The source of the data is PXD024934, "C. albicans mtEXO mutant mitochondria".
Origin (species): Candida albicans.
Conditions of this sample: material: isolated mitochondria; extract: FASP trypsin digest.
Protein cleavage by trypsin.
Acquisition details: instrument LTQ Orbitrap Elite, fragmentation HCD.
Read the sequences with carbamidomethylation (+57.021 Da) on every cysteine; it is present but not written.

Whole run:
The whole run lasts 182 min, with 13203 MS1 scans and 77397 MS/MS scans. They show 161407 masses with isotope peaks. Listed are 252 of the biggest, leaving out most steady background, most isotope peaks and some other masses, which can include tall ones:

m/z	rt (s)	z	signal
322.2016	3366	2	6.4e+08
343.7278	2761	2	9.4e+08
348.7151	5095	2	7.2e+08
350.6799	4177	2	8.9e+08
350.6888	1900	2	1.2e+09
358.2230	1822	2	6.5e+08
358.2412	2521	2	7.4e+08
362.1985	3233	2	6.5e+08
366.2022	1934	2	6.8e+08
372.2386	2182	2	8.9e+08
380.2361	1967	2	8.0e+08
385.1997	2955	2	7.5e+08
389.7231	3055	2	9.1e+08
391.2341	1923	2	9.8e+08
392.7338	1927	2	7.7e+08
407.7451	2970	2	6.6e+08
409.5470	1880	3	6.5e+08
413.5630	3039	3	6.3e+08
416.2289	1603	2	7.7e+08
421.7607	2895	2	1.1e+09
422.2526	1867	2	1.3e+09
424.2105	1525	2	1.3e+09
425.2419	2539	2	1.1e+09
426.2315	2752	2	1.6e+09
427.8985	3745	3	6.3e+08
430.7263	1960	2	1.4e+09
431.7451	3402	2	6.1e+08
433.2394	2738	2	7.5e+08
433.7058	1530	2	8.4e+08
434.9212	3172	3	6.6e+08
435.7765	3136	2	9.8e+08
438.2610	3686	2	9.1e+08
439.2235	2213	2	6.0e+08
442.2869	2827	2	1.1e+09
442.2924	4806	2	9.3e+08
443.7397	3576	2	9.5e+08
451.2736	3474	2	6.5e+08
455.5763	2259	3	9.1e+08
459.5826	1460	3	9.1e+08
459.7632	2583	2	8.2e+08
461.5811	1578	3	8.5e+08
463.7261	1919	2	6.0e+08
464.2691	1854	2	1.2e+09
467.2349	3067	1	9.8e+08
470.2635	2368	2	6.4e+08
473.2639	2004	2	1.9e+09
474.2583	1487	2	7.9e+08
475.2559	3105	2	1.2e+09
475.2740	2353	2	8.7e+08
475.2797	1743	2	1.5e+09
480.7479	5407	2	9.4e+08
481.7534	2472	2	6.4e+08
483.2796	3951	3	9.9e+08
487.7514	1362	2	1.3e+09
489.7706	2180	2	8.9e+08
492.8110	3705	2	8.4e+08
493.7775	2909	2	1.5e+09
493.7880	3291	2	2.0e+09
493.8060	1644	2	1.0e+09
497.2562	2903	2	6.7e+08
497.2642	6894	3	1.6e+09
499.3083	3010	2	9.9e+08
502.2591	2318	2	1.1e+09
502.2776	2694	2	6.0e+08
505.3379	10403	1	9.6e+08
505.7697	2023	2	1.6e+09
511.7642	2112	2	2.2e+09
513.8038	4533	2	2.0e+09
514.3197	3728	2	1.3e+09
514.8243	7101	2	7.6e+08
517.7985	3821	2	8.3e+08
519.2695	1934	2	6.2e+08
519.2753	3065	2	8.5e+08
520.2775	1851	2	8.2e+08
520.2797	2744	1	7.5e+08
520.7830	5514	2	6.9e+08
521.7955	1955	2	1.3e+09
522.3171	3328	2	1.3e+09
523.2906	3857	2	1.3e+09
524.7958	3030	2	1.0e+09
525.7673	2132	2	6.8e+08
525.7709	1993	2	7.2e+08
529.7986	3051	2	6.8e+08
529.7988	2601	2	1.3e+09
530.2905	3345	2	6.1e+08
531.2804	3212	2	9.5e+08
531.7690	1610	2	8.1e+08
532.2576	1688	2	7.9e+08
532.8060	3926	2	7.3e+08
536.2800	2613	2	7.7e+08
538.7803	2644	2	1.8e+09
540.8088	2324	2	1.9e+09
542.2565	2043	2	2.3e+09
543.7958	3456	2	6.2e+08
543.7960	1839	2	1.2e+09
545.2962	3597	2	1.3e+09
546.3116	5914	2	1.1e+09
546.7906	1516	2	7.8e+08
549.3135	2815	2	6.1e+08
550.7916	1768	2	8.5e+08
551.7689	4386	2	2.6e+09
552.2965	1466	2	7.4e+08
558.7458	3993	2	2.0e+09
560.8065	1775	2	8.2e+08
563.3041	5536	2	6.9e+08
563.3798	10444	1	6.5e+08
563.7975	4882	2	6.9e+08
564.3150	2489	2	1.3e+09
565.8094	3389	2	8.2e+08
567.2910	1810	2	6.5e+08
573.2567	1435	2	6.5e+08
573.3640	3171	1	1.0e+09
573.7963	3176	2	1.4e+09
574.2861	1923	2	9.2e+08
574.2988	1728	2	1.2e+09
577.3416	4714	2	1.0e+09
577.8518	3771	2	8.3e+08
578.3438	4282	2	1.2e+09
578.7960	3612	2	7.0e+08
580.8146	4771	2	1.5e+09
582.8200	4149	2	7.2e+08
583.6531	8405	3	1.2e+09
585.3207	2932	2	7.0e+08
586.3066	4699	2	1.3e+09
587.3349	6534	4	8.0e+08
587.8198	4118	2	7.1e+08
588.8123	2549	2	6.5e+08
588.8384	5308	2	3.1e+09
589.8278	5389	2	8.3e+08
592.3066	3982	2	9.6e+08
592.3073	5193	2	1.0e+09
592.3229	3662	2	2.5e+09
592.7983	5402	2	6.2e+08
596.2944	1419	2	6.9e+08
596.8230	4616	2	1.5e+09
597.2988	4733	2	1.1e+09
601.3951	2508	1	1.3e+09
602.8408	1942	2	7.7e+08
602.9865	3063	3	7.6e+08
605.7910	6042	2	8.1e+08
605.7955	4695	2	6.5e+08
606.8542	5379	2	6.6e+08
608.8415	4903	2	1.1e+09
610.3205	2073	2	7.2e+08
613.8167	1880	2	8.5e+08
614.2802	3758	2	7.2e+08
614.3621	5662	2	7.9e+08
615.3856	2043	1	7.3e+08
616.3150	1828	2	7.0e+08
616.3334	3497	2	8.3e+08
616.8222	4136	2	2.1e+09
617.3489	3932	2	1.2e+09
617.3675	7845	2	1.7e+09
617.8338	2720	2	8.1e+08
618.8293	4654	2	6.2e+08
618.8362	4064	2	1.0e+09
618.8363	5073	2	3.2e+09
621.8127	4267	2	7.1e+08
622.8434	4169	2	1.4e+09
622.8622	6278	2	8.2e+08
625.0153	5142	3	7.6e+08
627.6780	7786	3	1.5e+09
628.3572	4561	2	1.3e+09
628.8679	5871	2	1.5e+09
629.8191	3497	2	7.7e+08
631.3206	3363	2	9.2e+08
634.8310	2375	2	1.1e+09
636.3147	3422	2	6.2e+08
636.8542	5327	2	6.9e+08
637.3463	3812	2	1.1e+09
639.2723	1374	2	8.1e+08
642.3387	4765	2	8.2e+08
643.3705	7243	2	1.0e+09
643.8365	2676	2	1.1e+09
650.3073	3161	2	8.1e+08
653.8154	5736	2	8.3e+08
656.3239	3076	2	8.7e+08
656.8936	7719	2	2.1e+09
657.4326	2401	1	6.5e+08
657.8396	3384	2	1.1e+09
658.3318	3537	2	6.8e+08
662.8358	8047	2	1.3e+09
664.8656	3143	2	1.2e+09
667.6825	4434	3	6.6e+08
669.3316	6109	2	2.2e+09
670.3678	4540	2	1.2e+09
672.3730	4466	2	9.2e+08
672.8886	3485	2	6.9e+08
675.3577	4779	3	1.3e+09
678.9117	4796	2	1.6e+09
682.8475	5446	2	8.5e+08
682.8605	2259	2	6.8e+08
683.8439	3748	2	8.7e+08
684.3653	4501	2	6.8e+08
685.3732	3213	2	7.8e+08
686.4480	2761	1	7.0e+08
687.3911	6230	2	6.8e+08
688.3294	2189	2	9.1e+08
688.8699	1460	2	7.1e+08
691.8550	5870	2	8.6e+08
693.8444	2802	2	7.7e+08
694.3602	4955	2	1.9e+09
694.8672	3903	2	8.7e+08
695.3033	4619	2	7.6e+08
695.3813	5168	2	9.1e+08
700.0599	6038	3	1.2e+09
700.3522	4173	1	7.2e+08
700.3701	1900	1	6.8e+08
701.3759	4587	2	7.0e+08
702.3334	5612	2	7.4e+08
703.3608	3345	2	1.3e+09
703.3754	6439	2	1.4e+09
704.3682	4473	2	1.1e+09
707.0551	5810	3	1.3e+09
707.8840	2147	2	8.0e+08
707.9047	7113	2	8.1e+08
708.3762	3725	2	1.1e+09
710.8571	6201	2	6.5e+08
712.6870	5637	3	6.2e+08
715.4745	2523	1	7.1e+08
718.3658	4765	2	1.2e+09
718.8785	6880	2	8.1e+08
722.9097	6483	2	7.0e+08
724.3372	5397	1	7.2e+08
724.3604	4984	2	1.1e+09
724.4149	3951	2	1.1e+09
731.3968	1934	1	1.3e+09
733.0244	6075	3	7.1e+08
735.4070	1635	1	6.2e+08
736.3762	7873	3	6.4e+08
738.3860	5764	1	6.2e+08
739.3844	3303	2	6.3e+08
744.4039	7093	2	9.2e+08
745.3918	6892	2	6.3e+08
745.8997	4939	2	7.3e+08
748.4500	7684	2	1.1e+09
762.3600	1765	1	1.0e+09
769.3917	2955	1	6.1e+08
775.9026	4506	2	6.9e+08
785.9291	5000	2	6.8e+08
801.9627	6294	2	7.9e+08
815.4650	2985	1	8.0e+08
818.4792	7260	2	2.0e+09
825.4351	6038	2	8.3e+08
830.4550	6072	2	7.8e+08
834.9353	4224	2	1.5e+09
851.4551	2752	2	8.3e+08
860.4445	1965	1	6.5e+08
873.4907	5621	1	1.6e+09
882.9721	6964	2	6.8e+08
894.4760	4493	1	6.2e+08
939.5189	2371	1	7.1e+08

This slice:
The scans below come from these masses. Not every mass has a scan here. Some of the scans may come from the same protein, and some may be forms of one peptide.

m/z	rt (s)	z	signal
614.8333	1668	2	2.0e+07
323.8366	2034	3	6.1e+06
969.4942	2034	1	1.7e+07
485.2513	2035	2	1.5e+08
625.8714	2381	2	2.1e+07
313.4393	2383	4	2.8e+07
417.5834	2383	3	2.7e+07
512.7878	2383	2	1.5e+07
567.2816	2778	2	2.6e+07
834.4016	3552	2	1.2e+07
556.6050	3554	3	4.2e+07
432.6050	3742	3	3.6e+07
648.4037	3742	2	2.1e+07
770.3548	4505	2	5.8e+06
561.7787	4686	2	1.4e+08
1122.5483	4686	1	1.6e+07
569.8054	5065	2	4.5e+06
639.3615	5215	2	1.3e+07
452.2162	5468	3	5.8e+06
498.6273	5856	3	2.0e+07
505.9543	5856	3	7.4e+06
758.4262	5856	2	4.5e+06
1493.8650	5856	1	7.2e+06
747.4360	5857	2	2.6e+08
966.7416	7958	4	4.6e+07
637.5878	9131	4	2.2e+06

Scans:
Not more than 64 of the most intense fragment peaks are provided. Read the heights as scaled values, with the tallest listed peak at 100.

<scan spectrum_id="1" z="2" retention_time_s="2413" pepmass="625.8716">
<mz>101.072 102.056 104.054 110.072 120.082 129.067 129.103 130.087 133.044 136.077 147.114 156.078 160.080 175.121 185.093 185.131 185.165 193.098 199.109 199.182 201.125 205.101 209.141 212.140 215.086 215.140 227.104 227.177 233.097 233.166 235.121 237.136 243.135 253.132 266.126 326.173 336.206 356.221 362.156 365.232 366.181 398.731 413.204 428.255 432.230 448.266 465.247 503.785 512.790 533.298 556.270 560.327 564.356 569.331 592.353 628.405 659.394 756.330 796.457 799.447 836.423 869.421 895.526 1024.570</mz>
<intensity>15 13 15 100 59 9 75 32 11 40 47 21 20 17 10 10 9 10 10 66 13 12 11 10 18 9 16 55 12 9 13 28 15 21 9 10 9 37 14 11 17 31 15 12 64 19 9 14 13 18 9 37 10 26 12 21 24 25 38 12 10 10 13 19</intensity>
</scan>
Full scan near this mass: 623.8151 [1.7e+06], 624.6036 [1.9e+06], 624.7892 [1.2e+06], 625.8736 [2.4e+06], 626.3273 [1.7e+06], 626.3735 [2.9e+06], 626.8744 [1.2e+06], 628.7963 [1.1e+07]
Assigned peaks:
  102.056 imm. E
  104.054 imm. M
  110.072 imm. H
  129.103 y_1-H2O
  130.087 y_1-NH3
  147.114 y_1
  199.182 a_2
  209.141 int VH-CO
  215.140 int LE-CO
  227.177 b_2
  237.136 int VH
  243.135 int LE
  336.206 int VHV
  356.221 b_3
  365.232 int HVK
  366.181 int EVH
  398.731 y_7^2
  432.230 y_4
  448.266 y_8^2
  465.247 int EVHV
  503.785 y_9-H2O^2
  512.790 y_9^2
  560.327 y_5
  564.356 a_5
  569.331 y_10^2
  592.353 b_5
  659.394 y_6
  796.457 y_7
  895.526 y_8
  1024.570 y_9
Leading candidate: ILEVHVKPGMK
Confidence: very strong, 99%
Source protein: Mitochondrial protein import protein MAS5 (YDJ1, A0A8H6BX70)

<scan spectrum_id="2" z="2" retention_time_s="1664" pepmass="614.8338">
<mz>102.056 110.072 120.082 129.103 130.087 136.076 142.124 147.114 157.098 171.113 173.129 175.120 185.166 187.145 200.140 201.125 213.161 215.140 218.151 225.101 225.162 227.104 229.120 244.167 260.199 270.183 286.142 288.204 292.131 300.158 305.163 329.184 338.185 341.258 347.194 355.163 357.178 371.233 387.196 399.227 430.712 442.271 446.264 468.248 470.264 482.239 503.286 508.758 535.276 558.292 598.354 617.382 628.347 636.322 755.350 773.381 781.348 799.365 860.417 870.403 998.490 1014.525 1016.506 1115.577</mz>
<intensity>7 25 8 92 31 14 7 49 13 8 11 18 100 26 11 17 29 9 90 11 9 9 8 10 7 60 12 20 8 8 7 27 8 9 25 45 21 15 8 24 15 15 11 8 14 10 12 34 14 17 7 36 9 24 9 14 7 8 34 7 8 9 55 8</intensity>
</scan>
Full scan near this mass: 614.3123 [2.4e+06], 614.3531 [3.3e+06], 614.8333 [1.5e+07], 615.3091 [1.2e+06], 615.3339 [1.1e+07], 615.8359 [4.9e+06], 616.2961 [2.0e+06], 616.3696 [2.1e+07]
Assigned peaks:
  102.056 imm. E
  110.072 imm. H
  129.103 y_1-H2O
  130.087 y_1-NH3
  147.114 y_1
  187.145 a_2
  215.140 b_2
  244.167 a_3
  260.199 y_2
  558.292 y_11^2
  628.347 y_6
  1014.525 y_10
  1115.577 y_11
Leading candidate: ITGETVSSGHIK
Confidence: moderate, 70%
Source protein: Serine/threonine-protein kinase SCH9 (SCH9, Q5AHG6), if the peptide is right

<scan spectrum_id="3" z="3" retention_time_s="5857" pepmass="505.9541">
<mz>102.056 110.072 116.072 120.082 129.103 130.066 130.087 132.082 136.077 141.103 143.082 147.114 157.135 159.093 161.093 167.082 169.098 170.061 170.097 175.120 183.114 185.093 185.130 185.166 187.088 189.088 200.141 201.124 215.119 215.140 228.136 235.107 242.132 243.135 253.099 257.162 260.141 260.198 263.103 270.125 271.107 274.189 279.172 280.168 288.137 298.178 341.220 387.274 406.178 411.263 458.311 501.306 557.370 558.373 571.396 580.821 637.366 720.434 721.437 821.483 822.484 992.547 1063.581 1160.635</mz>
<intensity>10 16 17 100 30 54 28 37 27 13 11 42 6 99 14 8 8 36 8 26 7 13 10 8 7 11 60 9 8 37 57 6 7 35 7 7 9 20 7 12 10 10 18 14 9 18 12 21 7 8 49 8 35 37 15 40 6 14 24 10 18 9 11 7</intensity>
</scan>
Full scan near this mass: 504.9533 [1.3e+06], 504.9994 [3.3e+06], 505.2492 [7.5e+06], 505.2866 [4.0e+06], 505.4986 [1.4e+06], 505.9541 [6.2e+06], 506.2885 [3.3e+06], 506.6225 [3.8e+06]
Assigned peaks:
  102.056 imm. E
  129.103 y_1-H2O
  130.087 y_1-NH3
  147.114 y_1
  215.140 a_2
  243.135 b_2
  260.198 y_2
  501.306 y_5
  580.821 y_12^2
  637.366 y_13^2
  992.547 y_10
  1063.581 y_11
  1160.635 y_12
Leading candidate: IEIPAGEVIAPGSIK, carrying a sodium ion in place of a proton (+21.982 Da) at an undetermined site
Confidence: strong, 90%
Source protein: Mitochondrial protein import protein MAS5 (YDJ1, A0A8H6BX70)

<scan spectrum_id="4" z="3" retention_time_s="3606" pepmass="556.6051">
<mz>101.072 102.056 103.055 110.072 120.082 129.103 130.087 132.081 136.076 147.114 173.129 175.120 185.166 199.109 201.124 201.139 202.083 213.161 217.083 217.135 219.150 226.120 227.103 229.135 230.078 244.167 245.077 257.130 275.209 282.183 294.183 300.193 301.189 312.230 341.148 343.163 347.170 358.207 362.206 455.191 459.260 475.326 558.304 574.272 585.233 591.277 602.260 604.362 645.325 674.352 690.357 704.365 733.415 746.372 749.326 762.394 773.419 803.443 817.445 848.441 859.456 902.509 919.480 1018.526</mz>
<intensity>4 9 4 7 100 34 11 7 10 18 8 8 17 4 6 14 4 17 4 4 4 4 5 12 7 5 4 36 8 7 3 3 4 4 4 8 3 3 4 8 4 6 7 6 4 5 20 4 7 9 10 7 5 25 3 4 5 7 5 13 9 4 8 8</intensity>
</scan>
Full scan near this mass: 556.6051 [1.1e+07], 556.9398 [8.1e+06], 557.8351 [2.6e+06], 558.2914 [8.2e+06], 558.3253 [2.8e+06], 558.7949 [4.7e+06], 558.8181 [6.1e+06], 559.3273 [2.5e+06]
Assigned peaks:
  102.056 imm. E
  120.082 imm. F
  129.103 y_1-H2O
  130.087 y_1-NH3
  147.114 y_1
  217.135 a_2
  275.209 y_2
  341.148 int PEN
  358.207 y_6-H2O^2
  455.191 int PENN
  475.326 y_4
  585.233 b_5-NH3
  602.260 b_5
  733.415 y_6
  749.326 b_6
  848.441 y_7
  919.480 y_8
Leading candidate: FPENNFADEESLKK
Confidence: very strong, 99%
Source protein: Mitochondrial protein import protein MAS5 (YDJ1, A0A8H6BX70)

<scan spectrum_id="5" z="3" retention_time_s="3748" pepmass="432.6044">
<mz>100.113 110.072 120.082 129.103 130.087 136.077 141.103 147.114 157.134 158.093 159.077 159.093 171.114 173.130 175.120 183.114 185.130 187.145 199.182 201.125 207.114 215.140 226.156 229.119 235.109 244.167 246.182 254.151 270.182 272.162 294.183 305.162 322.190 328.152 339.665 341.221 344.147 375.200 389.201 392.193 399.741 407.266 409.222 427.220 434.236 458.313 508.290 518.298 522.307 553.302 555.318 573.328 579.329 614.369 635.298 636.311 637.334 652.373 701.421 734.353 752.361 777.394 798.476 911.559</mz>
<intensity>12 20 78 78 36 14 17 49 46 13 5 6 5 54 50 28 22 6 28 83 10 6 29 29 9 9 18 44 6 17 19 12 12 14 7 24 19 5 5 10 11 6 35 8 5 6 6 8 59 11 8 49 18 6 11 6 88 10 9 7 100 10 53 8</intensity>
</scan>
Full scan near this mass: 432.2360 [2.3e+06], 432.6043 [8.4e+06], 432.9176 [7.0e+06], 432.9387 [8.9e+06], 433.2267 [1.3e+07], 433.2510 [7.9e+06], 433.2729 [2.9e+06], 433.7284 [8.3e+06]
Assigned peaks:
  129.103 y_1-H2O
  130.087 y_1-NH3
  147.114 y_1
  157.134 a_2
  185.130 b_2
  244.167 a_3
  246.182 y_2
  254.151 b_3-H2O
  272.162 b_3
  328.152 int PTE
  399.741 y_7^2
  427.220 int PTEV
  553.302 int PKPTE
  555.318 y_5-H2O
  573.328 y_5
  652.373 int PKPTEV
  701.421 y_6
  798.476 y_7
  911.559 y_8
Leading candidate: LASLLPKPTEVK
Confidence: very strong, 99%
Source protein: Mitochondrial protein import protein MAS5 (YDJ1, A0A8H6BX70)
Further peaks fit a co-eluting peptide: LDDLSFR, charge 2, m/z 433.23; its peaks: y_1 175.120, b_2 229.119, y_2 322.190, b_3 344.147, y_3 409.222, y_4 522.307, y_5 637.334, y_6 752.361

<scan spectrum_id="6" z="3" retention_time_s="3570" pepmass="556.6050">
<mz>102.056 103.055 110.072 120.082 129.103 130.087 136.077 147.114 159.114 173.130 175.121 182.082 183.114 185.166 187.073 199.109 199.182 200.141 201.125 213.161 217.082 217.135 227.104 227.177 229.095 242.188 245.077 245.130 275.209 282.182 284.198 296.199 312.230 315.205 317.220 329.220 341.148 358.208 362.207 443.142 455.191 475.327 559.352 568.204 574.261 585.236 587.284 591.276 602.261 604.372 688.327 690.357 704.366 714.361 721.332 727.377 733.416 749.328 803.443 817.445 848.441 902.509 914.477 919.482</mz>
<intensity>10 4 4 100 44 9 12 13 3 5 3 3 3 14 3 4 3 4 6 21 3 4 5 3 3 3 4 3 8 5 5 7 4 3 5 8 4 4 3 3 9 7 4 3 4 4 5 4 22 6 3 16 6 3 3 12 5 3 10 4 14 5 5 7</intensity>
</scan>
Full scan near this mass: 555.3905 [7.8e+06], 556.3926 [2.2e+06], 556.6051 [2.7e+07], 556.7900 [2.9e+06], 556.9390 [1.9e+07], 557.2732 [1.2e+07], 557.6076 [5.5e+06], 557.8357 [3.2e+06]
The same precursor as scan 4. The peaks in common include scan 4's b_5, b_6, y_1, y_2, y_4, y_6, y_7 and y_8.
Assigned peaks:
  102.056 imm. E
  120.082 imm. F
  129.103 y_1-H2O
  130.087 y_1-NH3
  147.114 y_1
  217.135 a_2
  245.130 b_2
  275.209 y_2
  329.220 int SLK
  341.148 int PEN
  358.208 y_6-H2O^2
  455.191 int PENN
  475.327 y_4
  574.261 a_5
  585.236 b_5-NH3
  602.261 b_5
  604.372 y_5
  721.332 a_6
  733.416 y_6
  749.328 b_6
  848.441 y_7
  919.482 y_8
Leading candidate: FPENNFADEESLKK
Confidence: very strong, 99%
Source protein: Mitochondrial protein import protein MAS5 (YDJ1, A0A8H6BX70)

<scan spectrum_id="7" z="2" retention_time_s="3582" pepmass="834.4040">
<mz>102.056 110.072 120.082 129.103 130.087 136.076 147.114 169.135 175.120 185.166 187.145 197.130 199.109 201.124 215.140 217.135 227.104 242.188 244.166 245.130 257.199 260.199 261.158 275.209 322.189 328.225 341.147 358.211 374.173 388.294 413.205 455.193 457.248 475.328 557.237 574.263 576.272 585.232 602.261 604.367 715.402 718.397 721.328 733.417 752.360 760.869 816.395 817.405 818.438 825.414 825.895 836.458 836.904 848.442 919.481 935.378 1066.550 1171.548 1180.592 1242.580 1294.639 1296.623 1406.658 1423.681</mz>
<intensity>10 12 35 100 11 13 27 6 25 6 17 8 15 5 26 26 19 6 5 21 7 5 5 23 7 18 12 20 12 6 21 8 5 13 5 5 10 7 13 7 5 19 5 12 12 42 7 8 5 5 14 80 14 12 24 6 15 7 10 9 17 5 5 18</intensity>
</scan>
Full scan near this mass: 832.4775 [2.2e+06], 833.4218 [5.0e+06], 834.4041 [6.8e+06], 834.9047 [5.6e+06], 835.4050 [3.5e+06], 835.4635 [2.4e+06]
The same neutral mass as scan 4, at another charge and at about the same time. Shared peaks include scan 4's b_5, y_1, y_2, y_4, y_6, y_7 and y_8.
Assigned peaks:
  102.056 imm. E
  120.082 imm. F
  129.103 y_1-H2O
  130.087 y_1-NH3
  147.114 y_1
  199.109 int PE-CO
  201.124 int SL
  217.135 a_2
  227.104 int PE
  242.188 int LK
  245.130 b_2
  257.199 y_2-H2O
  275.209 y_2
  341.147 int PEN
  374.173 b_3
  388.294 y_3
  455.193 int PENN
  475.328 y_4
  574.263 a_5
  585.232 b_5-NH3
  602.261 b_5
  604.367 y_5
  715.402 y_6-H2O
  733.417 y_6
  752.360 y_13-NH3^2
  760.869 y_13^2
  825.895 precursor-NH3^2
  848.442 y_7
  919.481 y_8
  1066.550 y_9
  1180.592 y_10
  1294.639 y_11
  1406.658 y_12-NH3
  1423.681 y_12
Leading candidate: FPENNFADEESLKK
Confidence: very strong, 99%
Source protein: Mitochondrial protein import protein MAS5 (YDJ1, A0A8H6BX70)

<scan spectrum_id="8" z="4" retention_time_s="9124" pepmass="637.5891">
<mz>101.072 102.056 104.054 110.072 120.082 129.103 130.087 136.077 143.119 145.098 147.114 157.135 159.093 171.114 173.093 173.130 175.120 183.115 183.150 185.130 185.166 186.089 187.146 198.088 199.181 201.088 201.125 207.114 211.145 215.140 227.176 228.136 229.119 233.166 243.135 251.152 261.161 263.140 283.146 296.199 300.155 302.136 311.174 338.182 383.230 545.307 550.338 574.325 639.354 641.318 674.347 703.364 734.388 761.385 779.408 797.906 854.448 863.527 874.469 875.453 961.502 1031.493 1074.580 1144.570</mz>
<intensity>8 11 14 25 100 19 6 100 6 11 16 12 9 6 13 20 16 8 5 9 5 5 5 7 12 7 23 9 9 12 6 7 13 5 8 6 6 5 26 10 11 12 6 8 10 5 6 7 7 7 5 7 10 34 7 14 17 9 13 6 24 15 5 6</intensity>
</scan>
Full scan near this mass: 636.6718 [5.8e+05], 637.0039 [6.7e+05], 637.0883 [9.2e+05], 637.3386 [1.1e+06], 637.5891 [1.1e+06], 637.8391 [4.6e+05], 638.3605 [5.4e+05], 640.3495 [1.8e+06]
Assigned peaks:
  102.056 imm. E
  110.072 imm. H
  120.082 imm. F
  136.077 imm. Y
  145.098 int TA-CO
  157.135 int LA-CO
  173.093 int TA
  175.120 y_1
  185.130 int LA
  199.181 int LI-CO
  201.088 int AE
  201.125 int DI-CO
  215.140 int EL-CO
  227.176 int LI
  229.119 int DI
  243.135 int EL
  251.152 int HL
  263.140 int VY
  283.146 a_2
  302.136 int TAE
  338.182 y_2
  550.338 y_4
  641.318 y_10^2
  779.408 y_6
  797.906 y_13^2
  854.448 y_14^2
  1031.493 y_8
  1144.570 y_9
Leading candidate: FYTAELILALEHLHDNDIVYR with an M+2 precursor
Confidence: strong, 90%
Source protein: Serine/threonine-protein kinase SCH9 (SCH9, Q5AHG6)

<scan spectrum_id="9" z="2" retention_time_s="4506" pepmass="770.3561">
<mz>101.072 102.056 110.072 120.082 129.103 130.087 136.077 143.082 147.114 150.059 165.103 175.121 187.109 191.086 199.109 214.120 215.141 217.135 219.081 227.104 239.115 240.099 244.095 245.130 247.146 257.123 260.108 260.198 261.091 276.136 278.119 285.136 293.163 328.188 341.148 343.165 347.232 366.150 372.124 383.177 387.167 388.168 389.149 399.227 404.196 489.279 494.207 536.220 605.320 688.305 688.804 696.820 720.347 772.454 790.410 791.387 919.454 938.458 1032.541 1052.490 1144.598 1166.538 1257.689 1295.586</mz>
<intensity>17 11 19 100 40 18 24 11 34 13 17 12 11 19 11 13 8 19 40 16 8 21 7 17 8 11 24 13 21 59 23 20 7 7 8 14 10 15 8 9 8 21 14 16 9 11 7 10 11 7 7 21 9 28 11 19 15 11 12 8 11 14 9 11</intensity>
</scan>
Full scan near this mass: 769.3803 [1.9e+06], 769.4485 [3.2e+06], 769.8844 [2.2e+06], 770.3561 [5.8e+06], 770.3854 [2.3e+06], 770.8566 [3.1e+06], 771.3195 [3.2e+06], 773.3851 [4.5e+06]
Compared with scan 6, this peptide measures about 128.10 Da lighter. Recurring here: that scan's b_2 and y_1. Shifted by that mass: scan 6's y_4 to 347.232 (y_3 here), y_6 to 605.320 (y_5 here), y_7 to 720.347 (y_6 here), y_8 to 791.387 (y_7 here).
Assigned peaks:
  102.056 imm. E
  120.082 imm. F
  129.103 y_1-H2O
  130.087 y_1-NH3
  147.114 y_1
  217.135 a_2
  245.130 b_2
  260.198 y_2
  341.148 int PEN
  347.232 y_3
  605.320 y_5
  688.305 y_12-NH3^2
  688.804 y_12-NH3^2 M+1
  696.820 y_12^2
  720.347 y_6
  791.387 y_7
  938.458 y_8
  1052.490 y_9
  1166.538 y_10
  1295.586 y_11
Leading candidate: FPENNFADEESLK
Confidence: very strong, 99%
Source protein: Mitochondrial protein import protein MAS5 (YDJ1, A0A8H6BX70)

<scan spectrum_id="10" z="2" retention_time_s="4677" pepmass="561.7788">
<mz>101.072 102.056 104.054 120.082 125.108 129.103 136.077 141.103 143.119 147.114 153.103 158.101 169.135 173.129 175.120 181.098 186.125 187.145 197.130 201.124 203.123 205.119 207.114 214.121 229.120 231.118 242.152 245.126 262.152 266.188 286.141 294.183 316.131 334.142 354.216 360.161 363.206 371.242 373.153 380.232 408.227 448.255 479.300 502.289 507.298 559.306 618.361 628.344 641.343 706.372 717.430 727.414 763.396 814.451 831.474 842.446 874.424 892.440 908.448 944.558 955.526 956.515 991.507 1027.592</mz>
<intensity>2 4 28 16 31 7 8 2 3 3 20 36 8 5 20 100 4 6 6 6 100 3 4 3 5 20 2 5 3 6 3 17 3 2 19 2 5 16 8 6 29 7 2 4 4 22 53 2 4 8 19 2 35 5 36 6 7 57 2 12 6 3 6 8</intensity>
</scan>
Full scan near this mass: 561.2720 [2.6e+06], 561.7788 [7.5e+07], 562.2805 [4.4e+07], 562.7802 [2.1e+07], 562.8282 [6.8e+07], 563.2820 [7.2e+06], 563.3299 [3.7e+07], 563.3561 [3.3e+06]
Assigned peaks:
  102.056 imm. E
  104.054 imm. M
  120.082 imm. F
  169.135 int PV-CO
  175.120 y_1
  197.130 int PV
  201.124 int VE-CO
  203.123 a_2
  229.120 int VE
  231.118 b_2
  286.141 int VEG
  316.131 int EGF-H2O
  334.142 int EGF
  354.216 y_3-NH3
  360.161 b_3
  371.242 y_3
  559.306 y_5
  706.372 y_6
  763.396 y_7
  874.424 y_8-H2O
  892.440 y_8
  991.507 y_9
Leading candidate: MVEGFGMPVR
Confidence: very strong, 99%
Source protein: Mitochondrial protein import protein MAS5 (YDJ1, A0A8H6BX70)

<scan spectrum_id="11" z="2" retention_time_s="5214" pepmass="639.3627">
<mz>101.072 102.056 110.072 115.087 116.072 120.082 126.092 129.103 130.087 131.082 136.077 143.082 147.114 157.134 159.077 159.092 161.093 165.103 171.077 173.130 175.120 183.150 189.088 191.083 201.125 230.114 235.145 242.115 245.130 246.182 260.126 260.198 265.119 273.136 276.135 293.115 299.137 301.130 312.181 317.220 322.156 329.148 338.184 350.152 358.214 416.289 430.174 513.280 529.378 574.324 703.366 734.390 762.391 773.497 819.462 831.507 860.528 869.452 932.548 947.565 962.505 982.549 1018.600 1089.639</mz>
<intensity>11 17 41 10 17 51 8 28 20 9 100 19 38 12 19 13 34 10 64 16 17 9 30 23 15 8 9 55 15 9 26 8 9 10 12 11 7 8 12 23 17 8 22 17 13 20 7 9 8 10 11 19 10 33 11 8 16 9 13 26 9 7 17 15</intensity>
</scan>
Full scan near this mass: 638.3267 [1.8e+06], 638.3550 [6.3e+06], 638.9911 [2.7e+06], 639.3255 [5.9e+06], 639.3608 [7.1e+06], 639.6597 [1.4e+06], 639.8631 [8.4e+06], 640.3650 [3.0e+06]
Assigned peaks:
  115.087 int AA-CO
  120.082 imm. F
  129.103 y_1-H2O
  130.087 y_1-NH3
  131.082 int SA-CO
  143.082 int AA
  147.114 y_1
  159.077 int SA
  161.093 a_2
  171.077 b_2-H2O
  189.088 b_2
  230.114 int SAA
  242.115 b_3-H2O
  245.130 int PF
  260.126 b_3
  260.198 y_2
  317.220 y_3
  358.214 int PFI
  416.289 y_4
  529.378 y_5
  773.497 y_7
  860.528 y_8
  947.565 y_9
  1018.600 y_10
  1089.639 y_11
Leading candidate: TSAASSPFIVGLK
Confidence: very strong, 99%
Source protein: Serine/threonine-protein kinase SCH9 (SCH9, Q5AHG6)

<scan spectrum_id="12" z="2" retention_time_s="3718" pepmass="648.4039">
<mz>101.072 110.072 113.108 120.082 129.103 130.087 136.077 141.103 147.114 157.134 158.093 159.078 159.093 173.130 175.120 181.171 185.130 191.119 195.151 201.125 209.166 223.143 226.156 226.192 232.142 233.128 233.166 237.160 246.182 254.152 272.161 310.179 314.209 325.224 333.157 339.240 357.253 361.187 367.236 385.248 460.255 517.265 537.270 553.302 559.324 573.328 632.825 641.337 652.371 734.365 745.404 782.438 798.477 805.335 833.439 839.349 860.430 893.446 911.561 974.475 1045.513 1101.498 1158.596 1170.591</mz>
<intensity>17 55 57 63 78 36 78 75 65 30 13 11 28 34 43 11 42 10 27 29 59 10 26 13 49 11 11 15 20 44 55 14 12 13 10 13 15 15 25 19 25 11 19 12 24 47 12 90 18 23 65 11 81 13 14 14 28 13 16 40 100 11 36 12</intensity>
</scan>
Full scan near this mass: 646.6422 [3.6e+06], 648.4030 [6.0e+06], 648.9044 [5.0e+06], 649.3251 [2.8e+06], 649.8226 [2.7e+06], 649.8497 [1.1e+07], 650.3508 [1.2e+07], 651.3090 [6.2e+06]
The same neutral mass as scan 5, at another charge and at about the same time. Recurring here: that scan's b_2, b_3, y_1, y_2, y_5, y_7 and y_8.
Assigned peaks:
  129.103 y_1-H2O
  130.087 y_1-NH3
  147.114 y_1
  157.134 a_2
  185.130 b_2
  246.182 y_2
  254.152 b_3-H2O
  272.161 b_3
  314.209 int SLL
  339.240 int LPK
  357.253 a_4
  367.236 b_4-H2O
  385.248 b_4
  553.302 int PKPTE
  573.328 y_5
  652.371 int PKPTEV
  798.477 y_7
  911.561 y_8
Leading candidate: LASLLPKPTEVK
Confidence: very strong, 99%
Source protein: Mitochondrial protein import protein MAS5 (YDJ1, A0A8H6BX70)

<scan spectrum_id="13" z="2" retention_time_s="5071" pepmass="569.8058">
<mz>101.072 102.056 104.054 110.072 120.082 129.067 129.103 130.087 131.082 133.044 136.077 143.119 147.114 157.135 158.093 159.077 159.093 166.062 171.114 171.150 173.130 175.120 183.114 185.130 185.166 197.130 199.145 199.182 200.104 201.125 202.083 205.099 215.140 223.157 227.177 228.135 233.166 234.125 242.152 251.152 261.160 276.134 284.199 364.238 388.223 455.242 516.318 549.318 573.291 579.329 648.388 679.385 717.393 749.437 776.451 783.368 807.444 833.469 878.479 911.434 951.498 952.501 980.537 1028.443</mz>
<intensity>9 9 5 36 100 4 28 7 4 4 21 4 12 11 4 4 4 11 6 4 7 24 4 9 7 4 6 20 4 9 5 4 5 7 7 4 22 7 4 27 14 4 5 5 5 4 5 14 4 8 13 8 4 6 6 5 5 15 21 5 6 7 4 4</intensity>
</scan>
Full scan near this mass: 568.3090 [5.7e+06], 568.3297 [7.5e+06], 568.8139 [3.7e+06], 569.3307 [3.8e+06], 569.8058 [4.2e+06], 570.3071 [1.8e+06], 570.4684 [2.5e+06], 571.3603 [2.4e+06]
Assigned peaks:
  101.072 imm. Q
  120.082 imm. F
  131.082 a_2
  158.093 y_1-NH3
  159.077 b_2
  175.120 y_1
  549.318 y_4
  648.388 y_5
  776.451 y_6
  833.469 y_7
  980.537 y_8
Leading candidate: GTFGQVFQVR
Confidence: very strong, 99%
Source protein: Serine/threonine-protein kinase SCH9 (SCH9, Q5AHG6)

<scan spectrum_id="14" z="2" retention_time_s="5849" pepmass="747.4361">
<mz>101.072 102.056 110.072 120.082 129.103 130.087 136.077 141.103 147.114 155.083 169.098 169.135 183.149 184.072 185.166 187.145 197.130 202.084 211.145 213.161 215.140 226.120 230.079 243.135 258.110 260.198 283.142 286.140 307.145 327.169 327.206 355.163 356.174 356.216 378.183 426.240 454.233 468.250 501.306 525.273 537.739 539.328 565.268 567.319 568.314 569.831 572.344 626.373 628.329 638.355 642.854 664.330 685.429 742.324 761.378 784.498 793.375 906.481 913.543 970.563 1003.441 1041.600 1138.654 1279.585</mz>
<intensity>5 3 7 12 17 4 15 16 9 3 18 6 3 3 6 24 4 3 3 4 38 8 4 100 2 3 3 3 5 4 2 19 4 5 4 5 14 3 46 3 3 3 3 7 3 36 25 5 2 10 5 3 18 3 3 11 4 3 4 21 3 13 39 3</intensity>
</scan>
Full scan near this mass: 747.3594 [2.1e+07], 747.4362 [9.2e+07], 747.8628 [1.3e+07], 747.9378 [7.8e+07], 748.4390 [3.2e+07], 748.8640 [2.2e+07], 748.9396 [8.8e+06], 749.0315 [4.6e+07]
Against scan 3, this peptide measures about 21.98 Da lighter. The peaks in common include that scan's b_2, y_1, y_2 and y_5. Moved by the same mass, divided by the ion's charge: scan 3's y_10 to 970.563, y_11 to 1041.600, y_12 to 1138.654, y_12^2 to 569.831, y_13^2 to 626.373.
Assigned peaks:
  102.056 imm. E
  129.103 y_1-H2O
  130.087 y_1-NH3
  141.103 int PA-CO
  147.114 y_1
  155.083 int PG
  169.098 int PA
  183.149 int IP-CO
  185.166 int VI-CO
  211.145 int IP
  213.161 int VI
  215.140 a_2
  226.120 int PAG
  243.135 b_2
  258.110 int AGE
  260.198 y_2
  286.140 int GEV
  355.163 int PAGE
  454.233 int PAGEV
  501.306 y_5
  567.319 int PAGEVI
  569.831 y_12^2
  572.344 y_6
  626.373 y_13^2
  685.429 y_7
  784.498 y_8
  913.543 y_9
  970.563 y_10
  1041.600 y_11
  1138.654 y_12
Leading candidate: IEIPAGEVIAPGSIK
Confidence: very strong, 99%
Source protein: Mitochondrial protein import protein MAS5 (YDJ1, A0A8H6BX70)

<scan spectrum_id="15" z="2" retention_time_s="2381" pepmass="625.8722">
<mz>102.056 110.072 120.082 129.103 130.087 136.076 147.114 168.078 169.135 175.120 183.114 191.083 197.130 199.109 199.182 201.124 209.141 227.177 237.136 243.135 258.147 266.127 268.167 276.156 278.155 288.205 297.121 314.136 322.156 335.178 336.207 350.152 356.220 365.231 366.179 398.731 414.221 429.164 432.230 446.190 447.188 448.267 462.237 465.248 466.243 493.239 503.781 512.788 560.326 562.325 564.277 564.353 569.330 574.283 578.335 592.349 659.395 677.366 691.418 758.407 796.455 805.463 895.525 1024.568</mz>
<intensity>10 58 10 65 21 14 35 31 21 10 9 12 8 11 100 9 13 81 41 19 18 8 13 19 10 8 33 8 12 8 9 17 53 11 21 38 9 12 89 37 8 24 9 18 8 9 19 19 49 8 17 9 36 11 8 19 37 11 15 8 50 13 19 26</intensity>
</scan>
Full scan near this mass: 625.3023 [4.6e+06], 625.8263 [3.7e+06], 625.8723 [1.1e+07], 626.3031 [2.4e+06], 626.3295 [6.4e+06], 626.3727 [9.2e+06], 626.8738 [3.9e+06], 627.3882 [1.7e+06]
Same precursor as scan 1. Recurring here: that scan's y_6, y_7, y_7^2, y_8, y_8^2, y_9, y_9^2 and y_10^2.
Assigned peaks:
  102.056 imm. E
  110.072 imm. H
  129.103 y_1-H2O
  130.087 y_1-NH3
  147.114 y_1
  199.182 a_2
  209.141 int VH-CO
  227.177 b_2
  237.136 int VH
  243.135 int LE
  278.155 y_2
  335.178 y_3
  336.207 int VHV
  356.220 b_3
  365.231 int HVK
  366.179 int EVH
  398.731 y_7^2
  414.221 y_4-H2O
  432.230 y_4
  448.267 y_8^2
  465.248 int EVHV
  503.781 y_9-H2O^2
  512.788 y_9^2
  560.326 y_5
  564.353 a_5
  569.330 y_10^2
  592.349 b_5
  659.395 y_6
  691.418 b_6
  796.455 y_7
  895.525 y_8
  1024.568 y_9
Leading candidate: ILEVHVKPGMK
Confidence: very strong, 99%
Source protein: Mitochondrial protein import protein MAS5 (YDJ1, A0A8H6BX70)

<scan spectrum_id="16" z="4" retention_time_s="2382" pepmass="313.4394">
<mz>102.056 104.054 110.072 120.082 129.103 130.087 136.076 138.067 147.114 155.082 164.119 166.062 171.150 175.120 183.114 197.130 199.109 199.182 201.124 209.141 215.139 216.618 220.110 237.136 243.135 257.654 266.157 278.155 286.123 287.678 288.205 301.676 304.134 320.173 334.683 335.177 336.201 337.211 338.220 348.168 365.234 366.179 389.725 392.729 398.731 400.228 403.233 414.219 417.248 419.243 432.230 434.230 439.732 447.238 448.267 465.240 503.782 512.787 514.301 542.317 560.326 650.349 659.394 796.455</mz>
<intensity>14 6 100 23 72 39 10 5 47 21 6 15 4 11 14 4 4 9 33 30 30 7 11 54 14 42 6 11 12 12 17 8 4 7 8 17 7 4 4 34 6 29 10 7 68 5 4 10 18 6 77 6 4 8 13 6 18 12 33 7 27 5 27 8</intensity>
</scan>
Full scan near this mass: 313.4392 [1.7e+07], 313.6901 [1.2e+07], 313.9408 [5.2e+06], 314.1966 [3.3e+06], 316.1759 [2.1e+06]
The same neutral mass as scan 1, in a different charge state. The peaks in common include that scan's y_1, y_4, y_5, y_6, y_7, y_7^2, y_8^2 and y_9^2.
Assigned peaks:
  102.056 imm. E
  104.054 imm. M
  110.072 imm. H
  129.103 y_1-H2O
  130.087 y_1-NH3
  147.114 y_1
  155.082 int PG
  199.182 a_2
  209.141 int VH-CO
  215.139 int LE-CO
  216.618 y_4^2
  237.136 int VH
  243.135 int LE
  266.157 y_7^3
  278.155 y_2
  286.123 int PGM
  335.177 y_3
  337.211 b_6-H2O^2
  348.168 int EVH-H2O
  365.234 int HVK
  366.179 int EVH
  398.731 y_7^2
  414.219 y_4-H2O
  432.230 y_4
  448.267 y_8^2
  503.782 y_9-H2O^2
  512.787 y_9^2
  560.326 y_5
  659.394 y_6
  796.455 y_7
Leading candidate: ILEVHVKPGMK
Confidence: very strong, 99%
Source protein: Mitochondrial protein import protein MAS5 (YDJ1, A0A8H6BX70)

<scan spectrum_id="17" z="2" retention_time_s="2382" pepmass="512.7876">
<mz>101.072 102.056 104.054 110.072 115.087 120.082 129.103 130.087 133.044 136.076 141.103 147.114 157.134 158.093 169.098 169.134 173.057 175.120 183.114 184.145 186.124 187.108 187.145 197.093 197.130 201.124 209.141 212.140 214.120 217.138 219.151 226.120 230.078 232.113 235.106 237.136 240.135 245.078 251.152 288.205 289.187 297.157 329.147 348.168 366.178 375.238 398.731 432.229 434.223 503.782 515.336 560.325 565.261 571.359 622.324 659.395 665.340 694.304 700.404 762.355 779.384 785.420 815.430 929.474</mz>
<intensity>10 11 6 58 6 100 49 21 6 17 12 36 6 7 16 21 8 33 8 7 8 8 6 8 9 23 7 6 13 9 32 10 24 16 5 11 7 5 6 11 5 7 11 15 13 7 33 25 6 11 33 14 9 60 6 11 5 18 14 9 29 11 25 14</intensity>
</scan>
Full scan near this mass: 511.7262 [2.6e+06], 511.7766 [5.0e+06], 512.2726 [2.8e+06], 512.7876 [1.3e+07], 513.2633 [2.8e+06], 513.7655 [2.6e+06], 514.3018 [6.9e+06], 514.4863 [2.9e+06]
Compared with scan 16, the neutral mass is about 226.17 Da lighter. The two peak together, so the shorter may have broken off the longer in the ion source. Recurring here: that scan's y_1, y_4, y_5, y_6 and y_7^2.
Assigned peaks:
  102.056 a_1
  104.054 imm. M
  110.072 imm. H
  129.103 y_1-H2O
  130.087 y_1-NH3
  147.114 y_1
  201.124 a_2
  348.168 b_3-H2O
  366.178 b_3
  398.731 y_7^2
  432.229 y_4
  503.782 precursor-H2O^2
  560.325 y_5
  659.395 y_6
Leading candidate: EVHVKPGMK
Confidence: very strong, 99%
Source protein: Mitochondrial protein import protein MAS5 (YDJ1, A0A8H6BX70)

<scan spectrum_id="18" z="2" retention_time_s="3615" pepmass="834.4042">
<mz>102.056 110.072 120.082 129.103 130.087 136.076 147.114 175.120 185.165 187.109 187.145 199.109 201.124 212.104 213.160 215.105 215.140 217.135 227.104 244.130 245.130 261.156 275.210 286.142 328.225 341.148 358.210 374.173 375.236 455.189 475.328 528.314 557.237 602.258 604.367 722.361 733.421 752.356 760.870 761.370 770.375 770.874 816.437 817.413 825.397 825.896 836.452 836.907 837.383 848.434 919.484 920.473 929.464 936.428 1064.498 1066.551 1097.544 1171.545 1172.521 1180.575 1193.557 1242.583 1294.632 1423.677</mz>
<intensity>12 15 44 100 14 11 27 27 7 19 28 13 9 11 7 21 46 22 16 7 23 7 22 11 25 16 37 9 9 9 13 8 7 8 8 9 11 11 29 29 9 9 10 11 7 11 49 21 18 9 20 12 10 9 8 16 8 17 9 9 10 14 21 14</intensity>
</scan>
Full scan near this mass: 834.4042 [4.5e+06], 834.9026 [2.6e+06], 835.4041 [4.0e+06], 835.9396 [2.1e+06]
Same neutral mass as scan 4, in a different charge state and at about the same time. The peaks in common include scan 4's b_5, y_1, y_2, y_4, y_6, y_7 and y_8.
Assigned peaks:
  102.056 imm. E
  120.082 imm. F
  129.103 y_1-H2O
  130.087 y_1-NH3
  147.114 y_1
  217.135 a_2
  245.130 b_2
  275.210 y_2
  341.148 int PEN
  374.173 b_3
  455.189 int PENN
  475.328 y_4
  602.258 b_5
  604.367 y_5
  733.421 y_6
  752.356 y_13-NH3^2
  760.870 y_13^2
  761.370 y_13^2 M+1
  825.397 precursor-H2O^2
  825.896 precursor-NH3^2
  848.434 y_7
  919.484 y_8
  1066.551 y_9
  1180.575 y_10
  1294.632 y_11
  1423.677 y_12
Leading candidate: FPENNFADEESLKK
Confidence: very strong, 99%
Source protein: Mitochondrial protein import protein MAS5 (YDJ1, A0A8H6BX70)

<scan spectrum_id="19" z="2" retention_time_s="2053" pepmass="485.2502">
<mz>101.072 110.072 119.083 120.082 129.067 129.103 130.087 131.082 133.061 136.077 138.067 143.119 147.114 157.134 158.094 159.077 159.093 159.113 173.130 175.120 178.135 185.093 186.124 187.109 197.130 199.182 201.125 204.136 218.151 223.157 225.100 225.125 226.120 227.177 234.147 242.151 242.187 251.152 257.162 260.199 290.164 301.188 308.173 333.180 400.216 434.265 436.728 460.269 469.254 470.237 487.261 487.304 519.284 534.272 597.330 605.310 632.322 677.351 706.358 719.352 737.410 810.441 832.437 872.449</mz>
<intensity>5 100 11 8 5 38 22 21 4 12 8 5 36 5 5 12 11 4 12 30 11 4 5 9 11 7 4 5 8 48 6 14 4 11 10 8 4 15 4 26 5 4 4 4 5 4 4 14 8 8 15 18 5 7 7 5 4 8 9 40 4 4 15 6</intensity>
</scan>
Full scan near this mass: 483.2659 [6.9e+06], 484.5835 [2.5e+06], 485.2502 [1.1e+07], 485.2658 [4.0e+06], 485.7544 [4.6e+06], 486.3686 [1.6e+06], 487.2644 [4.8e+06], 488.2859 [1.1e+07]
Assigned peaks:
  110.072 imm. H
  158.094 y_1-NH3
  159.093 imm. W
  175.120 y_1
  223.157 a_2
  251.152 b_2
  257.162 y_2-NH3
  460.269 y_3
  632.322 y_5
  719.352 y_6
  832.437 y_7
Leading candidate: HISGDWVR
Confidence: very strong, 99%
Source protein: Mitochondrial protein import protein MAS5 (YDJ1, A0A8H6BX70)

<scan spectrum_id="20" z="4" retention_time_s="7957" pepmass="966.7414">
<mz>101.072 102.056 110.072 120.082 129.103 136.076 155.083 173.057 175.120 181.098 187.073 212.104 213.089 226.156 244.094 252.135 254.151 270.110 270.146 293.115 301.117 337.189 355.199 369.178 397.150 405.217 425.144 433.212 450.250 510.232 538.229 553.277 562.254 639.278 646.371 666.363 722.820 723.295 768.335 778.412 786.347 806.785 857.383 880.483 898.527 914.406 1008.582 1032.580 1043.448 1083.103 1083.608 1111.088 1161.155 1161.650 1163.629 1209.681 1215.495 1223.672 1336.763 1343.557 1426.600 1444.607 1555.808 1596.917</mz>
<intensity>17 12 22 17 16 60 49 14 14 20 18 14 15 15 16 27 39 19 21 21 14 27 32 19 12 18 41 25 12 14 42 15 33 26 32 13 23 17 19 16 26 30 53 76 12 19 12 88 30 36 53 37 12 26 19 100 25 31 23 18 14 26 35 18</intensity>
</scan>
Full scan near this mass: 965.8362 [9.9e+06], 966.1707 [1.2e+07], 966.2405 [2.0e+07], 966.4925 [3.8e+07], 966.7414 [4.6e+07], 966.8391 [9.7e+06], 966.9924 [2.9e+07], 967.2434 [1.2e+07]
Assigned peaks:
  101.072 imm. Q
  102.056 imm. E
  110.072 imm. H
  120.082 imm. F
  155.083 int PG
  173.057 b_2
  175.120 y_1
  187.073 int GE
  226.156 int KP
  244.094 int DQ
  254.151 int PGV
  270.110 int PGD
  301.117 int GDQ
  355.199 int TPGV
  369.178 int PGDV
  397.150 a_4
  425.144 b_4
  450.250 y_3
  510.232 a_5
  538.229 b_5
  639.278 b_6
  646.371 y_5
  768.335 b_7-H2O
  786.347 b_7
  806.785 y_22^3
  857.383 b_8
  880.483 y_7
  914.406 b_9
  1008.582 y_8
  1032.580 y_18^2
  1043.448 b_10
  1083.103 y_19^2
  1083.608 y_19^2 M+1
  1161.155 y_21^2
  1161.650 y_21^2 M+1
  1209.681 y_22^2
  1215.495 b_12
  1223.672 y_10
  1336.763 y_11
  1343.557 b_13
  1426.600 b_14-H2O
  1444.607 b_14
  1596.917 y_13
Leading candidate: DGDHITFAGEGDQTPGVTPGDVVFIISQKPHPVFQR with an M+2 precursor
Confidence: very strong, 99%
Source protein: Mitochondrial protein import protein MAS5 (YDJ1, A0A8H6BX70)

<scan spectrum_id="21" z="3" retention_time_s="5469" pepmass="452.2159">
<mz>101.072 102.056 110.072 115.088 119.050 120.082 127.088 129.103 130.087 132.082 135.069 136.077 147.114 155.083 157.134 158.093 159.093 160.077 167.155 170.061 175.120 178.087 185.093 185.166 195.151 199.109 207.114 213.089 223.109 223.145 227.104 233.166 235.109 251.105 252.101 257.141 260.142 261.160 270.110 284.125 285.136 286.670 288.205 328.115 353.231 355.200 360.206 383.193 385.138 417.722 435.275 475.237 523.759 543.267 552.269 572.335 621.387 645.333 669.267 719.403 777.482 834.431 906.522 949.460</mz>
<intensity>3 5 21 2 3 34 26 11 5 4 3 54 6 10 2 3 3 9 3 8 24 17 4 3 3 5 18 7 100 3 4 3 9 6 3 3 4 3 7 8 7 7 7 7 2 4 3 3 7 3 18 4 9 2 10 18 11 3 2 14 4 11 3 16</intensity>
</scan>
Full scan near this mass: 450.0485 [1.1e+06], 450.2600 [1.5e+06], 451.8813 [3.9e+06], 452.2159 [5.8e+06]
Assigned peaks:
  110.072 imm. H
  120.082 imm. F
  127.088 int GP-CO
  136.077 imm. Y
  155.083 int GP
  158.093 y_1-NH3
  175.120 y_1
  185.093 int PD-CO
  213.089 int PD
  223.109 a_2
  233.166 int FL-CO
  251.105 b_2
  257.141 int FH-CO
  261.160 int FL
  270.110 int GPD
  285.136 int FH
  286.670 y_4^2
  288.205 y_2
  328.115 int PDD
  360.206 y_5^2
  385.138 int GPDD
  417.722 y_6^2
  435.275 y_3
  475.237 y_7^2
  523.759 y_8^2
  543.267 y_9-H2O^2
  552.269 y_9^2
  572.335 y_4
  719.403 y_5
  834.431 y_6
  949.460 y_7
Leading candidate: SYGPDDFHFLR with an M+1 precursor
Confidence: very strong, 99%
Source protein: Serine/threonine-protein kinase SCH9 (SCH9, Q5AHG6)

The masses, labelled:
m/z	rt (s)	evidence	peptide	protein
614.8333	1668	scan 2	ITGETVSSGHIK (uncertain)	SCH9, if the peptide is right
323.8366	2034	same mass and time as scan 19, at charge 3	HISGDWVR	YDJ1
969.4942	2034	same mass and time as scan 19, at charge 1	HISGDWVR	YDJ1
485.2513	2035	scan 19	HISGDWVR	YDJ1
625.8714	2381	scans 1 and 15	ILEVHVKPGMK	YDJ1
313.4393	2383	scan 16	ILEVHVKPGMK	YDJ1
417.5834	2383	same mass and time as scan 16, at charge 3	ILEVHVKPGMK	YDJ1
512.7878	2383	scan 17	EVHVKPGMK	YDJ1
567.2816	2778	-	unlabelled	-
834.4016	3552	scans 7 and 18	FPENNFADEESLKK	YDJ1
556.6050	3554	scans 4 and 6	FPENNFADEESLKK	YDJ1
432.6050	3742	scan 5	LASLLPKPTEVK	YDJ1
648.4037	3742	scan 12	LASLLPKPTEVK	YDJ1
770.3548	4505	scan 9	FPENNFADEESLK	YDJ1
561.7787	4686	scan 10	MVEGFGMPVR	YDJ1
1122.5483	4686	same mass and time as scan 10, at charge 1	MVEGFGMPVR	YDJ1
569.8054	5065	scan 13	GTFGQVFQVR	SCH9
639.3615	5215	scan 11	TSAASSPFIVGLK	SCH9
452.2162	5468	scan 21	SYGPDDFHFLR with an M+1 precursor	SCH9
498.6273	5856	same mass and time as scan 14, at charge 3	IEIPAGEVIAPGSIK	YDJ1
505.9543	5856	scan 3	IEIPAGEVIAPGSIK + a sodium ion in place of a proton (+21.982 Da) (site open)	YDJ1
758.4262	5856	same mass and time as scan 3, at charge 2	IEIPAGEVIAPGSIK, carrying a sodium ion in place of a proton (+21.982 Da) at an undetermined site	YDJ1
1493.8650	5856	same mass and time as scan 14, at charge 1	IEIPAGEVIAPGSIK	YDJ1
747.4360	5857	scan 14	IEIPAGEVIAPGSIK	YDJ1
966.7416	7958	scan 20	DGDHITFAGEGDQTPGVTPGDVVFIISQKPHPVFQR with an M+2 precursor	YDJ1
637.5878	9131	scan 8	FYTAELILALEHLHDNDIVYR with an M+2 precursor	SCH9

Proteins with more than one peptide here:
- Scans 1, 3, 4, 5, 6, 7, 9, 10, 12, 14, 15, 16, 17, 18, 19 and 20: 9 peptides of Mitochondrial protein import protein MAS5 (YDJ1, A0A8H6BX70). These scans cover residues 210-256, 282-314 and 328-353 of its 393 residues.
- Scans 8, 11, 13 and 21: 4 peptides of Serine/threonine-protein kinase SCH9 (SCH9, Q5AHG6). These scans cover residues 386-396, 401-410, 447-459 and 497-517 of its 787 residues. Scan 2 may belong here too.